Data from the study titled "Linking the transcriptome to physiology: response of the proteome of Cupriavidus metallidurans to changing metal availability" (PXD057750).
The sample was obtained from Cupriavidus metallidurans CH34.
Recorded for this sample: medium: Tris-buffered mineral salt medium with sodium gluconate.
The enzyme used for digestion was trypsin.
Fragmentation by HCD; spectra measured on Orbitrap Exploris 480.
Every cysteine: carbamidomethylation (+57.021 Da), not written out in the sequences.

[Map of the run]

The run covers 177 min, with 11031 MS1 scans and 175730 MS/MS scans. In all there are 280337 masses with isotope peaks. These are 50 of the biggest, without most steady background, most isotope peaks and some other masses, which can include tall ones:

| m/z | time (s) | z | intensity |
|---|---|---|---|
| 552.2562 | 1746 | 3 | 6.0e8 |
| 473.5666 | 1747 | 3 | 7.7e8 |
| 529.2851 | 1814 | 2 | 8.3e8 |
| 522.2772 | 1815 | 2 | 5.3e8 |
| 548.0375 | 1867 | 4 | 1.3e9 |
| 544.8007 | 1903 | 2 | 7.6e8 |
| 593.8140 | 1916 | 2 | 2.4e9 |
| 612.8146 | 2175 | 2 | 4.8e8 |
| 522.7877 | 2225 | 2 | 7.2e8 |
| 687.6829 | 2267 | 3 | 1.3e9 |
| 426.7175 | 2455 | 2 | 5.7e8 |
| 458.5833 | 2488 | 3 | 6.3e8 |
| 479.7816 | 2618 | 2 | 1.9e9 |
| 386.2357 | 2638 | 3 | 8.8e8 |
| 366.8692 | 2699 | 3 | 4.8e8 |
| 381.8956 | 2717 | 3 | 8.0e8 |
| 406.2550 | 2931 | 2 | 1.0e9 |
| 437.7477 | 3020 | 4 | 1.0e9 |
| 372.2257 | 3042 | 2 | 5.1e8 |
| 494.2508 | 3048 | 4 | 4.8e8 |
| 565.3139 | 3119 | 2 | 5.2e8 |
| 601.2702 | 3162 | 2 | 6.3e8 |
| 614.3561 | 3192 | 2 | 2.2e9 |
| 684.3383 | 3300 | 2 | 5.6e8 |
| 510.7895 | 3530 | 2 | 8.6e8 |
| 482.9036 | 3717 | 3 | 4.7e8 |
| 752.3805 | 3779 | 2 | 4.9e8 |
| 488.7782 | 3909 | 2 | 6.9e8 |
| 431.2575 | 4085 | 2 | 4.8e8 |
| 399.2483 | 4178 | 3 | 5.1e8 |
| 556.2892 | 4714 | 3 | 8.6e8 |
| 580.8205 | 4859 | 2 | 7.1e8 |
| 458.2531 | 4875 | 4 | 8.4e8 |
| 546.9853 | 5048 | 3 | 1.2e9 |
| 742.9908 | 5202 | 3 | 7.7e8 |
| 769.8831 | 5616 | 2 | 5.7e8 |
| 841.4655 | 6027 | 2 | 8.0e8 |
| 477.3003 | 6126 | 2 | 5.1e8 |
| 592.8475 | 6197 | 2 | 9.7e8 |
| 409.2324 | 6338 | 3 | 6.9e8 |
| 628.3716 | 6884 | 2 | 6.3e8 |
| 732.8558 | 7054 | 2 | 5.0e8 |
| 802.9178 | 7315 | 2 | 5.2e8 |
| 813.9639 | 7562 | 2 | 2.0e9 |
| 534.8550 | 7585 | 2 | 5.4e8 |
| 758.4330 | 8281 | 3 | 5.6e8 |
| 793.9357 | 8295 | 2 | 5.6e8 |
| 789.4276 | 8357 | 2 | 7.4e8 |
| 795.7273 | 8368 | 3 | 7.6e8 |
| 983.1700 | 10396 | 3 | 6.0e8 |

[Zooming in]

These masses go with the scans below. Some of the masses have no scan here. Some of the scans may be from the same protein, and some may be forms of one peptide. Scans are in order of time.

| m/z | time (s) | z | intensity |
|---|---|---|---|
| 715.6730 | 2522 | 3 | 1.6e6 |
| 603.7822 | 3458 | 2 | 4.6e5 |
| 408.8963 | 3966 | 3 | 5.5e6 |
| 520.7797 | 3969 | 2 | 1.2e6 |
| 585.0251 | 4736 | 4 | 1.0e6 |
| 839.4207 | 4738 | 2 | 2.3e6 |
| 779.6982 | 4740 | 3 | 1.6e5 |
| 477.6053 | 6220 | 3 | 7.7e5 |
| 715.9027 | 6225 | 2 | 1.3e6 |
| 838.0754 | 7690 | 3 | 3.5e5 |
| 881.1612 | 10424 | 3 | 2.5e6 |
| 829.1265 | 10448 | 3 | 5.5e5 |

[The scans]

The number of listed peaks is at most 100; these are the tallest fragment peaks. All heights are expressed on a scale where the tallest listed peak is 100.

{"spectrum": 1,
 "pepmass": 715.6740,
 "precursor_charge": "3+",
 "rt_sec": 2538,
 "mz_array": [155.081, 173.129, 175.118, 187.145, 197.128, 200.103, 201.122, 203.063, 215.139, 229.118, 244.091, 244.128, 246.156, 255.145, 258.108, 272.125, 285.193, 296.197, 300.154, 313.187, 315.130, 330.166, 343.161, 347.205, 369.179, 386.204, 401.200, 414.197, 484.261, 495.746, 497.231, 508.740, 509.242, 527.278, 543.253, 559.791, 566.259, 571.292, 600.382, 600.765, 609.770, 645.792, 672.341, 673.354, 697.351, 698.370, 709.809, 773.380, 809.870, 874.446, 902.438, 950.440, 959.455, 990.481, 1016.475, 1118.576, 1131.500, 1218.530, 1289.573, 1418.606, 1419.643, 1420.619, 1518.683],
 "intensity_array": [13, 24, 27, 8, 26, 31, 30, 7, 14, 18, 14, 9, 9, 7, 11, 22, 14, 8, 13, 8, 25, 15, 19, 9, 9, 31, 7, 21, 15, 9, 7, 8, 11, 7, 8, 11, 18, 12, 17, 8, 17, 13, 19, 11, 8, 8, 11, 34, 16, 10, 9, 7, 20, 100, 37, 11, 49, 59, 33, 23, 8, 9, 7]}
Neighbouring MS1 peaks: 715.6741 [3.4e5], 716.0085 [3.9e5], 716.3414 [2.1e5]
Interpretation: AADGVITVEASN(+0.98)GGETTSHTAR
Probability: 0.99
Source protein: Dihydrolipoyl dehydrogenase (lpdA2, Q1LFJ3)
Assigned peaks: 175.12 -> y(1) +R, 246.16 -> y(2) +A, 347.21 -> y(3) +T, 484.26 -> y(4) +H, 571.29 -> y(5) +S, 672.34 -> y(6) +T, 773.38 -> y(7) +T, 902.44 -> y(8) +E, 959.46 -> y(9) +G, 1016.48 -> y(10) +G, 508.74 -> y(10)++, 1131.50 -> y(11) +N(+0.98), 566.26 -> y(11)++, 1218.53 -> y(12) +S, 609.77 -> y(12)++, 1289.57 -> y(13) +A, 1418.61 -> y(14) +E, 709.81 -> y(14)++, 809.87 -> y(16)++ +TV, 258.11 -> b(3) +AAD, 315.13 -> b(4) +G, 414.20 -> b(5) +V, 527.28 -> b(6) +I, 950.44 -> b(20)++, 600.77 -> y(12)-H2O++, 386.20 -> a(5), 173.13 -> int TV-CO, 187.15 -> int IT-CO, 197.13 -> int IT-H2O, 201.12 -> int TV, 215.14 -> int IT, 229.12 -> int VE, 244.09 -> int ADG, 272.13 -> int DGV, 300.15 -> int VEA, 330.17 -> int TVE, 343.16 -> int ADGV, 401.20 -> int TVEA

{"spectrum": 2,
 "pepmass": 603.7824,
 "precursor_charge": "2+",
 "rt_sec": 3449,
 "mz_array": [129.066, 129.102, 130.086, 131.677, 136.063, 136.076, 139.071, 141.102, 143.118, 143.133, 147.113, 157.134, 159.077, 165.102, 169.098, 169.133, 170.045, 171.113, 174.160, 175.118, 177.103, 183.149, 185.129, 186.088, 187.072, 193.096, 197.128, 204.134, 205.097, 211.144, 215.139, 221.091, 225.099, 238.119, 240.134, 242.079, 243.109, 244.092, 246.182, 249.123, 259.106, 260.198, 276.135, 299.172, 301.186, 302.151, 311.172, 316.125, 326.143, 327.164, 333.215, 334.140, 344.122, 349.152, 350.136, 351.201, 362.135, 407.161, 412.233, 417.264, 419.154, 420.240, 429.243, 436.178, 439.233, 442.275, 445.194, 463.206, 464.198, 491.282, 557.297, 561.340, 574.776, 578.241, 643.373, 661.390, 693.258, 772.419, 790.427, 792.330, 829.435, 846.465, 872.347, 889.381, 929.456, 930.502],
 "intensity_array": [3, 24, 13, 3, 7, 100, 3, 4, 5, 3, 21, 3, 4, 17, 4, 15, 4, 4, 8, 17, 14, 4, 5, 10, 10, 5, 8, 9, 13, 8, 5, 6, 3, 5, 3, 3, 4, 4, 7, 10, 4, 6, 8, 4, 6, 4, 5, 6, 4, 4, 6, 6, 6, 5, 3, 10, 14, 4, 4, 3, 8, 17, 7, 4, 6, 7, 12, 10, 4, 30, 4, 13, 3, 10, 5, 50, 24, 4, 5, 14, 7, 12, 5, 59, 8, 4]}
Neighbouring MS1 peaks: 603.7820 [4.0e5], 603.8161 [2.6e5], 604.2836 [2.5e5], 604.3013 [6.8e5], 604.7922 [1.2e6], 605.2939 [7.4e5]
Interpretation: GFIPVDDQCR
Probability: 0.99
Source protein: Dihydrolipoyl dehydrogenase (lpdA2, Q1LFJ3)
Assigned peaks: 175.12 -> y(1) +R, 463.21 -> y(3) +QC, 693.26 -> y(5) +DD, 792.33 -> y(6) +V, 889.38 -> y(7) +P, 445.19 -> y(7)++, 205.10 -> b(2) +GF, 872.35 -> y(7)-NH3, 177.10 -> a(2)

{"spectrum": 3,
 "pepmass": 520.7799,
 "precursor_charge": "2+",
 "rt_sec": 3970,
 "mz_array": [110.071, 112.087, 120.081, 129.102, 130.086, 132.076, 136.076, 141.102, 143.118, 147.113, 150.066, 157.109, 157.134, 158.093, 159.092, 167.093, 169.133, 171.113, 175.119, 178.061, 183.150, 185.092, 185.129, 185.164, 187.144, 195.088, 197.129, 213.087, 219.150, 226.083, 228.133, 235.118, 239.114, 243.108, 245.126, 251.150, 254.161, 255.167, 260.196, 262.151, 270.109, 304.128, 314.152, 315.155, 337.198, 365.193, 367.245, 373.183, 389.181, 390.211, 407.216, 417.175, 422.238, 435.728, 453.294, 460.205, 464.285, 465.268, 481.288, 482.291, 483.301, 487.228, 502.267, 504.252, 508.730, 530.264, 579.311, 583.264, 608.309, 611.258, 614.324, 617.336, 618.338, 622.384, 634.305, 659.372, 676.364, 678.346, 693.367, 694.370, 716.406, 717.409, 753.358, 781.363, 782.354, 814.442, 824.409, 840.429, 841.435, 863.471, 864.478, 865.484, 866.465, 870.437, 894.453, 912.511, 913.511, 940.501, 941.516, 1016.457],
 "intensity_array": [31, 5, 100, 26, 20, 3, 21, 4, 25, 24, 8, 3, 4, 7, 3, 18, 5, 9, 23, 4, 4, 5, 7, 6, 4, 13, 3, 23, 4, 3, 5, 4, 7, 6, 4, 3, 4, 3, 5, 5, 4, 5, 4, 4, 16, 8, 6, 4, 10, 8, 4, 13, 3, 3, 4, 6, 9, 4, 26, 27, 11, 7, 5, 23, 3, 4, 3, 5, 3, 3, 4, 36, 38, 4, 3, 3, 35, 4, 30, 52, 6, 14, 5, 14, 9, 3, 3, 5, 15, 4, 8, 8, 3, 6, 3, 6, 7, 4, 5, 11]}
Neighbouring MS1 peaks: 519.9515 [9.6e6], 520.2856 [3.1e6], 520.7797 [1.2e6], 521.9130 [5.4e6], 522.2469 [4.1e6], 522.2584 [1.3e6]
Interpretation: GIGHPDGFIK
Probability: 0.99
Source protein: Dihydrolipoyl dehydrogenase (lpdA2, Q1LFJ3)
Assigned peaks: 147.11 -> y(1) +K, 260.20 -> y(2) +I, 464.29 -> y(4) +GF, 579.31 -> y(5) +D, 676.36 -> y(6) +P, 407.22 -> y(7)++ +H, 870.44 -> y(8) +G, 435.73 -> y(8)++, 171.11 -> b(2) +GI, 228.13 -> b(3) +G, 365.19 -> b(4) +H, 634.31 -> b(7) +PDG, 781.36 -> b(8) +F, 894.45 -> b(9) +I, 129.10 -> y(1)-H2O, 130.09 -> y(1)-NH3, 143.12 -> a(2), 337.20 -> a(4), 270.11 -> int PDG, 417.18 -> int PDGF, 530.26 -> int PDGFI, 110.07 -> imm H, 120.08 -> imm F

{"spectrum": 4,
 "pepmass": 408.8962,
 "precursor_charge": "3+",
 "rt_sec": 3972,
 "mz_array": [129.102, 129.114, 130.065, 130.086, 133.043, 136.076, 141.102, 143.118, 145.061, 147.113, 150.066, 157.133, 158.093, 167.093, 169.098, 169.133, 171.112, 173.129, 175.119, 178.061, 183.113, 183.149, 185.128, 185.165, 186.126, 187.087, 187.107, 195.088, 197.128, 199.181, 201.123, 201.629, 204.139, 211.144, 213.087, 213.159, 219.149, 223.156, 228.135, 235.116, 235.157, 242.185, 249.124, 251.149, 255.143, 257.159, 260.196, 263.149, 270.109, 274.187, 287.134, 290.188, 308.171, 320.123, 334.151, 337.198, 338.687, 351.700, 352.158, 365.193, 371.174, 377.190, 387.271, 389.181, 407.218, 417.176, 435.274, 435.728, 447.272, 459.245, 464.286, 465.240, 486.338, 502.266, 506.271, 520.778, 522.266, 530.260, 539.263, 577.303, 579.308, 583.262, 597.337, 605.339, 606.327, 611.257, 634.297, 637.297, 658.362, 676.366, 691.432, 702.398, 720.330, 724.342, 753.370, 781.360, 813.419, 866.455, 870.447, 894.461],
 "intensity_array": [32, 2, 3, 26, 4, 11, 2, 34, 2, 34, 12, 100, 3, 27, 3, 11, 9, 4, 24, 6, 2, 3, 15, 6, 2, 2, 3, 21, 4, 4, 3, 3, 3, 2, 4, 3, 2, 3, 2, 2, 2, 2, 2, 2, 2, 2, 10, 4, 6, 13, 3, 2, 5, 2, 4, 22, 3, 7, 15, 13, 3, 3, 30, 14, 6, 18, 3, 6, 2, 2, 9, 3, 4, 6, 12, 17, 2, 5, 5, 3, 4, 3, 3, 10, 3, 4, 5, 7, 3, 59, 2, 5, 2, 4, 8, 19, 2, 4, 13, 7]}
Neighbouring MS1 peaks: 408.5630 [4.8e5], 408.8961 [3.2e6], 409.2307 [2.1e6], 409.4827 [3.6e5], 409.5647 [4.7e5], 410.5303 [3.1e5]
Relative to scan 3, this peptide measures about 184.12 Da heavier. The peaks in common include that scan's y(1), y(2), y(4), y(5), y(6), y(7)++, y(8) and y(8)++.
Interpretation: ALGIGHPDGFIK
Probability: 0.99
Source protein: Dihydrolipoyl dehydrogenase (lpdA2, Q1LFJ3)
Assigned peaks: 147.11 -> y(1) +K, 260.20 -> y(2) +I, 204.14 -> y(3)++ +F, 464.29 -> y(4) +G, 579.31 -> y(5) +D, 676.37 -> y(6) +P, 338.69 -> y(6)++, 813.42 -> y(7) +H, 407.22 -> y(7)++, 870.45 -> y(8) +G, 435.73 -> y(8)++, 520.78 -> y(10)++ +GI, 185.13 -> b(2) +AL, 129.10 -> y(1)-H2O, 130.09 -> y(1)-NH3, 242.19 -> y(2)-H2O, 658.36 -> y(6)-H2O, 157.13 -> a(2), 228.14 -> int GIG, 270.11 -> int PDG, 308.17 -> int IGH, 320.12 -> int DGF, 365.19 -> int GIGH, 417.18 -> int PDGF, 530.26 -> int PDGFI

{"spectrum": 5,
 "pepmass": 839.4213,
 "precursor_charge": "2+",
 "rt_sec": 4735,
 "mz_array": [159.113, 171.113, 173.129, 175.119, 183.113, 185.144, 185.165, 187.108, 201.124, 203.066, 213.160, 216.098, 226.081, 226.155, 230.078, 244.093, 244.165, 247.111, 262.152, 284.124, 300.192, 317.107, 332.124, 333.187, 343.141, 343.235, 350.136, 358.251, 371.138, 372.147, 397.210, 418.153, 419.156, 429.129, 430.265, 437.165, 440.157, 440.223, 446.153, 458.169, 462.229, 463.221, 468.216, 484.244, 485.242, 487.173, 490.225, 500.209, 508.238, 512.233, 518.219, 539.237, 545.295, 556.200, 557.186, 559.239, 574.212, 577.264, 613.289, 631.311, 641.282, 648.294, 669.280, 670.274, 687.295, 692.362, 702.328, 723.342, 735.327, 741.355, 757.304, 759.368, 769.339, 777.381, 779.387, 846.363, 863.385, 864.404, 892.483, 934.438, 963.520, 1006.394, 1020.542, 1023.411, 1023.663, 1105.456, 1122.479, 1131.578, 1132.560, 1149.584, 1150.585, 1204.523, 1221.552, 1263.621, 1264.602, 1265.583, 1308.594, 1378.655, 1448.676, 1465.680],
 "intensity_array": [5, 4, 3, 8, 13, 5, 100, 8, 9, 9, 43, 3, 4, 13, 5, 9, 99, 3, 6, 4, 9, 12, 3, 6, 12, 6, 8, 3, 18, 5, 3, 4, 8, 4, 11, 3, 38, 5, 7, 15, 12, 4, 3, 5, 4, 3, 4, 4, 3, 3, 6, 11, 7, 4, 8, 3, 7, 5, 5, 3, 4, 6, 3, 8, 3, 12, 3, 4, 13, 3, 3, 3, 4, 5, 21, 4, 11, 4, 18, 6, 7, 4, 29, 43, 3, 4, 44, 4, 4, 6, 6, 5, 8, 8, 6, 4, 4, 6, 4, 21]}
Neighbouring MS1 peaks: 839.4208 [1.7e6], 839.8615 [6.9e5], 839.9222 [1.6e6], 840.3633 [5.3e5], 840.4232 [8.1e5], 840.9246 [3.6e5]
Interpretation: IVSDNEGALSFDSVPK
Probability: 0.99
Source protein: Dihydrolipoyl dehydrogenase (lpdA2, Q1LFJ3)
Assigned peaks: 244.17 -> y(2) +PK, 343.24 -> y(3) +V, 430.27 -> y(4) +S, 545.30 -> y(5) +D, 692.36 -> y(6) +F, 779.39 -> y(7) +S, 892.48 -> y(8) +L, 963.52 -> y(9) +A, 1020.54 -> y(10) +G, 1149.58 -> y(11) +E, 1263.62 -> y(12) +N, 1378.66 -> y(13) +D, 1465.68 -> y(14) +S, 213.16 -> b(2) +IV, 300.19 -> b(3) +S, 226.16 -> y(2)-H2O, 1131.58 -> y(11)-H2O, 1132.56 -> y(11)-NH3, 1448.68 -> y(14)-NH3, 397.21 -> b(4)-H2O, 512.23 -> b(5)-NH3, 641.28 -> b(6)-NH3, 769.34 -> b(8)-NH3, 185.17 -> a(2), 159.11 -> int VS-CO, 173.13 -> int LS-CO, 183.11 -> int LS-H2O, 187.11 -> int VS, 201.12 -> int LS, 203.07 -> int SD, 216.10 -> int NE-CO, 226.08 -> int NE-H2O, 230.08 -> int DN, 244.09 -> int NE, 317.11 -> int SDN, 332.12 -> int SFD-H2O, 350.14 -> int SFD, 437.17 -> int SFDS, 446.15 -> int SDNE, 463.22 -> int LSFD, 1150.59 -> y(11) isotope

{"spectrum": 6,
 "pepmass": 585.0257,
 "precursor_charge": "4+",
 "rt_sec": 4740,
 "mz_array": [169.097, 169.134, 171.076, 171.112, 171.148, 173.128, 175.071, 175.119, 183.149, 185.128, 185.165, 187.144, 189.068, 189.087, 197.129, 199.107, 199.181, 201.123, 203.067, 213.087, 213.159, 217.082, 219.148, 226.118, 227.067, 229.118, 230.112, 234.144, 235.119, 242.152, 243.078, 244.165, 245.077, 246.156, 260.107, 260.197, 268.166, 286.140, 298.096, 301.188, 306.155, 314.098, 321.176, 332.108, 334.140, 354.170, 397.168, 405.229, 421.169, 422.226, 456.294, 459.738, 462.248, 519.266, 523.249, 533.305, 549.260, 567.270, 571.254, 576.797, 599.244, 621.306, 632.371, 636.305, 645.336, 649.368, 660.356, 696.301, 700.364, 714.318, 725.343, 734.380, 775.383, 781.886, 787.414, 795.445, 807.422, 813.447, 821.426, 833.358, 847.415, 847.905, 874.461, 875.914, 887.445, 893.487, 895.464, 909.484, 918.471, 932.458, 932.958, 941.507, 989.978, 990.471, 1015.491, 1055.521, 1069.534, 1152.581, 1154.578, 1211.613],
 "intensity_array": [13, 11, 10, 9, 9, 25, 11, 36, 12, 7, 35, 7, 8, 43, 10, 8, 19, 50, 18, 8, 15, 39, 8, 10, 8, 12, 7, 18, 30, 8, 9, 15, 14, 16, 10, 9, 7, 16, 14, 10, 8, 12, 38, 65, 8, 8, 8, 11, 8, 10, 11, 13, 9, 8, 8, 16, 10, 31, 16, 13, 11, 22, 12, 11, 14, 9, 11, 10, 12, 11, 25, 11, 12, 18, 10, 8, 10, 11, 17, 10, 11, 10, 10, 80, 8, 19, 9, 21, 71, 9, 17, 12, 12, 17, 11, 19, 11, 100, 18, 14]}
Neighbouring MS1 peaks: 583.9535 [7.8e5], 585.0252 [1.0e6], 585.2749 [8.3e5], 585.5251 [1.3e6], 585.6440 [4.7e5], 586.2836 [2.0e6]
Interpretation: AASEDIGMICHPHPSLSEVMR
Probability: 0.99
Source protein: Dihydrolipoyl dehydrogenase (lpdA2, Q1LFJ3)
Assigned peaks: 175.12 -> y(1) +R, 306.16 -> y(2) +M, 405.23 -> y(3) +V, 621.31 -> y(5) +SE, 734.38 -> y(6) +L, 821.43 -> y(7) +S, 918.47 -> y(8) +P, 459.74 -> y(8)++, 1055.52 -> y(9) +H, 1152.58 -> y(10) +P, 576.80 -> y(10)++, 645.34 -> y(11)++ +H, 725.34 -> y(12)++ +C, 781.89 -> y(13)++ +I, 847.42 -> y(14)++ +M, 875.91 -> y(15)++ +G, 932.46 -> y(16)++ +I, 989.98 -> y(17)++ +D, 567.27 -> y(20)++++ +ASE, 230.11 -> b(3) +AAS, 519.27 -> y(9)-H2O++, 286.14 -> int DIG, 314.10 -> int SED-H2O, 332.11 -> int SED, 932.96 -> y(16)++ isotope, 990.47 -> y(17)++ isotope

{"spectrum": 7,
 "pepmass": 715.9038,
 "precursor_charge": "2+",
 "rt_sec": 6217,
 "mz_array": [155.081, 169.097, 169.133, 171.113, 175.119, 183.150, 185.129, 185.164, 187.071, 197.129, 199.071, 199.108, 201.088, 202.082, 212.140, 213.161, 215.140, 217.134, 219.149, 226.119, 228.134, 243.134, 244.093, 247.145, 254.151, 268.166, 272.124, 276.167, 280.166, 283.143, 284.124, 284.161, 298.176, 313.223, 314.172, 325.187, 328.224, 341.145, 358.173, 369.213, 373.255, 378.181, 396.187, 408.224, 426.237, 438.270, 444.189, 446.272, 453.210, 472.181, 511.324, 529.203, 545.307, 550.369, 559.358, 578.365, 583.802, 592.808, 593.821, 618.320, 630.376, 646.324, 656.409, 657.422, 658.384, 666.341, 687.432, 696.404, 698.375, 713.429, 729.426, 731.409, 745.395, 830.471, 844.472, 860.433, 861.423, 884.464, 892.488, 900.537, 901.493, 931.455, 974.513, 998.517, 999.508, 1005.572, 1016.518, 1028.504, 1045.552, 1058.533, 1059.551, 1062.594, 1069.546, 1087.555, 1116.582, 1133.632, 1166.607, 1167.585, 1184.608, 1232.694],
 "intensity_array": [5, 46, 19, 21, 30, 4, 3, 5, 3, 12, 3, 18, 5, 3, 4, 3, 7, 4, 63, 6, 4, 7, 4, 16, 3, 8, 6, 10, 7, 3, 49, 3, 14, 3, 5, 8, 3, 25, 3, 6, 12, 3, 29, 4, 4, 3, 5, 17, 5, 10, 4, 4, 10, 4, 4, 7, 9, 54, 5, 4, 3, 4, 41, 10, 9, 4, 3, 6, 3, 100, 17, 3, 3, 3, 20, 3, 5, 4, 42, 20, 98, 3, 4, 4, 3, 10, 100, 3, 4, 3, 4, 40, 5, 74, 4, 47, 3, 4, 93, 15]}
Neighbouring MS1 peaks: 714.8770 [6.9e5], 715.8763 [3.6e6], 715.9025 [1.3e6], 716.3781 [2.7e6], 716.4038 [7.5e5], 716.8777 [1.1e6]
Interpretation: TPVAGIYAIGDVVR
Probability: 0.99
Source protein: Dihydrolipoyl dehydrogenase (lpdA2, Q1LFJ3)
Assigned peaks: 175.12 -> y(1) +R, 373.26 -> y(3) +VV, 545.31 -> y(5) +GD, 658.38 -> y(6) +I, 729.43 -> y(7) +A, 892.49 -> y(8) +Y, 1005.57 -> y(9) +I, 1062.59 -> y(10) +G, 1133.63 -> y(11) +A, 1232.69 -> y(12) +V, 199.11 -> b(2) +TP, 298.18 -> b(3) +V, 369.21 -> b(4) +A, 426.24 -> b(5) +G, 280.17 -> b(3)-H2O, 408.22 -> b(5)-H2O, 171.11 -> a(2), 228.13 -> int VAG, 268.17 -> int PVA, 272.12 -> int GDV, 314.17 -> int DVV, 325.19 -> int PVAG, 438.27 -> int PVAGI

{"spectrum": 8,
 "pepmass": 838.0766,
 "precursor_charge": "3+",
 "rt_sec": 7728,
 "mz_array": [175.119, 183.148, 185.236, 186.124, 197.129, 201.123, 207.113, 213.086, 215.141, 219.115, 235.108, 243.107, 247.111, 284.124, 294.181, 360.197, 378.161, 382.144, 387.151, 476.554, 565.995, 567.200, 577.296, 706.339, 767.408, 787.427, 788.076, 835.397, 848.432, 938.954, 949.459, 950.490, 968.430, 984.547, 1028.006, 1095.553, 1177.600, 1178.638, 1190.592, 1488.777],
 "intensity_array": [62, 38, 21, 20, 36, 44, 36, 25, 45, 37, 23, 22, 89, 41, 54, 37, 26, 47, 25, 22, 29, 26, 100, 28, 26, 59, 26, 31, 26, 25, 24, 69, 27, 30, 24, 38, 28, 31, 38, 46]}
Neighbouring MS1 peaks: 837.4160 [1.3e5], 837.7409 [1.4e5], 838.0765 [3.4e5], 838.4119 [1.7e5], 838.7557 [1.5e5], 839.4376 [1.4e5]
Interpretation: no confident match

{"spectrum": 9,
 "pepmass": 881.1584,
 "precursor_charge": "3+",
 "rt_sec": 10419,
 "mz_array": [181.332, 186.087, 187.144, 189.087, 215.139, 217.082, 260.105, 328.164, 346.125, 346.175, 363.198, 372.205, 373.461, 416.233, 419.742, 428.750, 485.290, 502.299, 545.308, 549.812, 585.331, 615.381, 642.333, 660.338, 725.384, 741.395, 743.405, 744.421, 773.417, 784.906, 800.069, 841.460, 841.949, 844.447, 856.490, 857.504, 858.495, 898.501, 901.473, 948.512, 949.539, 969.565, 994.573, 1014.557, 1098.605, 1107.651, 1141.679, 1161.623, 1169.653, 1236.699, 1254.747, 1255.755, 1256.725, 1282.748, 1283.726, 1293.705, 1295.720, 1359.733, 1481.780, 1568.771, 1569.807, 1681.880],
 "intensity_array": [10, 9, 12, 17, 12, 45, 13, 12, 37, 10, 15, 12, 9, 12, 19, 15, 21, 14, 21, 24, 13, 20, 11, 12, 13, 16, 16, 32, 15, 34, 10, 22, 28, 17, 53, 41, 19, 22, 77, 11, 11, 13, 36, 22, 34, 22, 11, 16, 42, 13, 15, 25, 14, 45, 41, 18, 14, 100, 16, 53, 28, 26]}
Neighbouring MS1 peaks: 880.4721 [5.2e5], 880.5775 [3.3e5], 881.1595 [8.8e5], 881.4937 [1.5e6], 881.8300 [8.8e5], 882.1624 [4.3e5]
Interpretation: RLGSEVTLLEALPTFLGALDEAVAR
Probability: 0.99
Source protein: Dihydrolipoyl dehydrogenase (lpdA2, Q1LFJ3)
Assigned peaks: 545.31 -> y(5), 660.34 -> y(6) +D, 773.42 -> y(7) +L, 844.45 -> y(8) +A, 901.47 -> y(9) +G, 1014.56 -> y(10) +L, 1161.62 -> y(11) +F, 1359.73 -> y(13) +PT, 743.41 -> b(7), 372.21 -> b(7)++, 856.49 -> b(8) +L, 428.75 -> b(8)++, 969.57 -> b(9) +L, 485.29 -> b(9)++, 1098.61 -> b(10) +E, 549.81 -> b(10)++, 1169.65 -> b(11) +A, 585.33 -> b(11)++, 1282.75 -> b(12) +L, 725.38 -> b(7)-H2O, 363.20 -> b(7)-H2O++, 419.74 -> b(8)-H2O++, 1254.75 -> a(12), 187.14 -> int TL-CO, 215.14 -> int TL, 328.16 -> int PTF-H2O, 346.18 -> int PTF
Looks chimeric with: TDEESGQTIISGMGELHLEILVDR (3+, m/z 881.44): 217.08 -> b(2), 346.13 -> b(3), 502.30 -> y(4), 615.38 -> y(5), 744.42 -> y(6), 857.50 -> y(7), 994.57 -> y(8), 1107.65 -> y(9), 1236.70 -> y(10), 1481.78 -> y(13)

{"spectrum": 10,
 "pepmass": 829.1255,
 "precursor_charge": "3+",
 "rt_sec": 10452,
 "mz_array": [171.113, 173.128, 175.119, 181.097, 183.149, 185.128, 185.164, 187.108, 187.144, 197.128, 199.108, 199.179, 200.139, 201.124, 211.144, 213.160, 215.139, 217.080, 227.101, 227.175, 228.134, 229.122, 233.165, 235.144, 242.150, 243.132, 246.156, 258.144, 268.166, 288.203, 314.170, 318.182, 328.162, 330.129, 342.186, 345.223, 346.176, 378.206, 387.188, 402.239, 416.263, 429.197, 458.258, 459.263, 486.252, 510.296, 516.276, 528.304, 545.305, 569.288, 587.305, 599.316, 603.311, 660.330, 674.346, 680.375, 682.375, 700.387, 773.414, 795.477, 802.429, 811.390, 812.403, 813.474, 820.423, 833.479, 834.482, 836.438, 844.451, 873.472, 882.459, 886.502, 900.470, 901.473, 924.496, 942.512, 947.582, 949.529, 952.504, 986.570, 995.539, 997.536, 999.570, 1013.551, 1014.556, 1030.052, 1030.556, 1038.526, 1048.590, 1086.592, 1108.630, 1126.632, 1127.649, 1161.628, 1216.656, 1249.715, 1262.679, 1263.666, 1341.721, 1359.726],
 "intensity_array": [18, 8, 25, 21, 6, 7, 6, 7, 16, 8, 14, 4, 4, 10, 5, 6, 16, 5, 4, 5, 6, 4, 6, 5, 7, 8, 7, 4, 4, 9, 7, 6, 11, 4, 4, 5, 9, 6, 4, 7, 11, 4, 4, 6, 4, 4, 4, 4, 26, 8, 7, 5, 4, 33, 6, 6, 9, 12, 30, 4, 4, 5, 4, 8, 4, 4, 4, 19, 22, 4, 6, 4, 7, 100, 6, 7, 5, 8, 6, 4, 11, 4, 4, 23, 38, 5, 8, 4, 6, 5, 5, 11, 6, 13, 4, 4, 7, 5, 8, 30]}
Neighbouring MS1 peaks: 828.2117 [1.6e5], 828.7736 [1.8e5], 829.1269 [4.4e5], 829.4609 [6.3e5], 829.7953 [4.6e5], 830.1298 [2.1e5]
Against scan 9, the neutral mass is about 156.10 Da lighter. Shared peaks include that scan's y(5), y(6), y(7), y(8), y(9), y(10), y(11) and y(13). Shifted by that mass: scan 9's b(7) to 587.31 (b(6) here), b(8) to 700.39 (b(7) here), b(9) to 813.47 (b(8) here), b(10) to 942.51 (b(9) here), b(11) to 1013.55 (b(10) here).
Interpretation: LGSEVTLLEALPTFLGALDEAVAR
Probability: 0.99
Source protein: Dihydrolipoyl dehydrogenase (lpdA2, Q1LFJ3)
Assigned peaks: 175.12 -> y(1) +R, 246.16 -> y(2) +A, 345.22 -> y(3) +V, 416.26 -> y(4) +A, 545.31 -> y(5) +E, 660.33 -> y(6) +D, 773.41 -> y(7) +L, 844.45 -> y(8) +A, 901.47 -> y(9) +G, 1014.56 -> y(10) +L, 1161.63 -> y(11) +F, 1262.68 -> y(12) +T, 1359.73 -> y(13) +P, 171.11 -> b(2) +LG, 258.14 -> b(3) +S, 387.19 -> b(4) +E, 486.25 -> b(5) +V, 587.31 -> b(6) +T, 700.39 -> b(7) +L, 813.47 -> b(8) +L, 942.51 -> b(9) +E, 1013.55 -> b(10) +A, 1126.63 -> b(11) +L, 378.21 -> y(7)-H2O++, 997.54 -> y(10)-NH3, 1341.72 -> y(13)-H2O, 569.29 -> b(6)-H2O, 682.38 -> b(7)-H2O, 924.50 -> b(9)-H2O, 995.54 -> b(10)-H2O, 1108.63 -> b(11)-H2O, 458.26 -> a(5), 173.13 -> int VT-CO, 181.10 -> int PT-H2O, 183.15 -> int LP-CO, 185.13 -> int AL, 187.14 -> int TL-CO, 197.13 -> int TL-H2O, 199.11 -> int PT, 199.18 -> int LL-CO, 201.12 -> int VT, 211.14 -> int LP, 215.14 -> int TL, 217.08 -> int SE, 227.18 -> int LL, 242.15 -> int LGA, 243.13 -> int LE, 314.17 -> int LEA, 318.18 -> int FLG, 328.16 -> int PTF-H2O, 346.18 -> int PTF, 429.20 -> int ALDE, 459.26 -> int LPTF

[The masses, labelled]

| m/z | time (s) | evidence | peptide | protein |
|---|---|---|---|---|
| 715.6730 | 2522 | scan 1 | AADGVITVEASN(+0.98)GGETTSHTAR | lpdA2 |
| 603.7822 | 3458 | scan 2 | GFIPVDDQCR | lpdA2 |
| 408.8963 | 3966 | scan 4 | ALGIGHPDGFIK | lpdA2 |
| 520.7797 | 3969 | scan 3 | GIGHPDGFIK | lpdA2 |
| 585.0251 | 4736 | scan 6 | AASEDIGMICHPHPSLSEVMR | lpdA2 |
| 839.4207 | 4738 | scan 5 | IVSDNEGALSFDSVPK | lpdA2 |
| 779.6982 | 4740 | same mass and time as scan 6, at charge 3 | AASEDIGMICHPHPSLSEVMR | lpdA2 |
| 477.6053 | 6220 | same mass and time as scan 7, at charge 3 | TPVAGIYAIGDVVR | lpdA2 |
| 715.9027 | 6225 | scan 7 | TPVAGIYAIGDVVR | lpdA2 |
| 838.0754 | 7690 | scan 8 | no label | - |
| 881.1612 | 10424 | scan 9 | RLGSEVTLLEALPTFLGALDEAVAR | lpdA2 |
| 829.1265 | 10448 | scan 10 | LGSEVTLLEALPTFLGALDEAVAR | lpdA2 |

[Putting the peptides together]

- Scans 1, 2, 3, 4, 5, 6, 7, 9 and 10: 9 peptides of Dihydrolipoyl dehydrogenase (lpdA2, Q1LFJ3). These scans cover residues 249-270, 292-307, 327-351, 425-448, 519-530 and 565-585 of its 598 residues.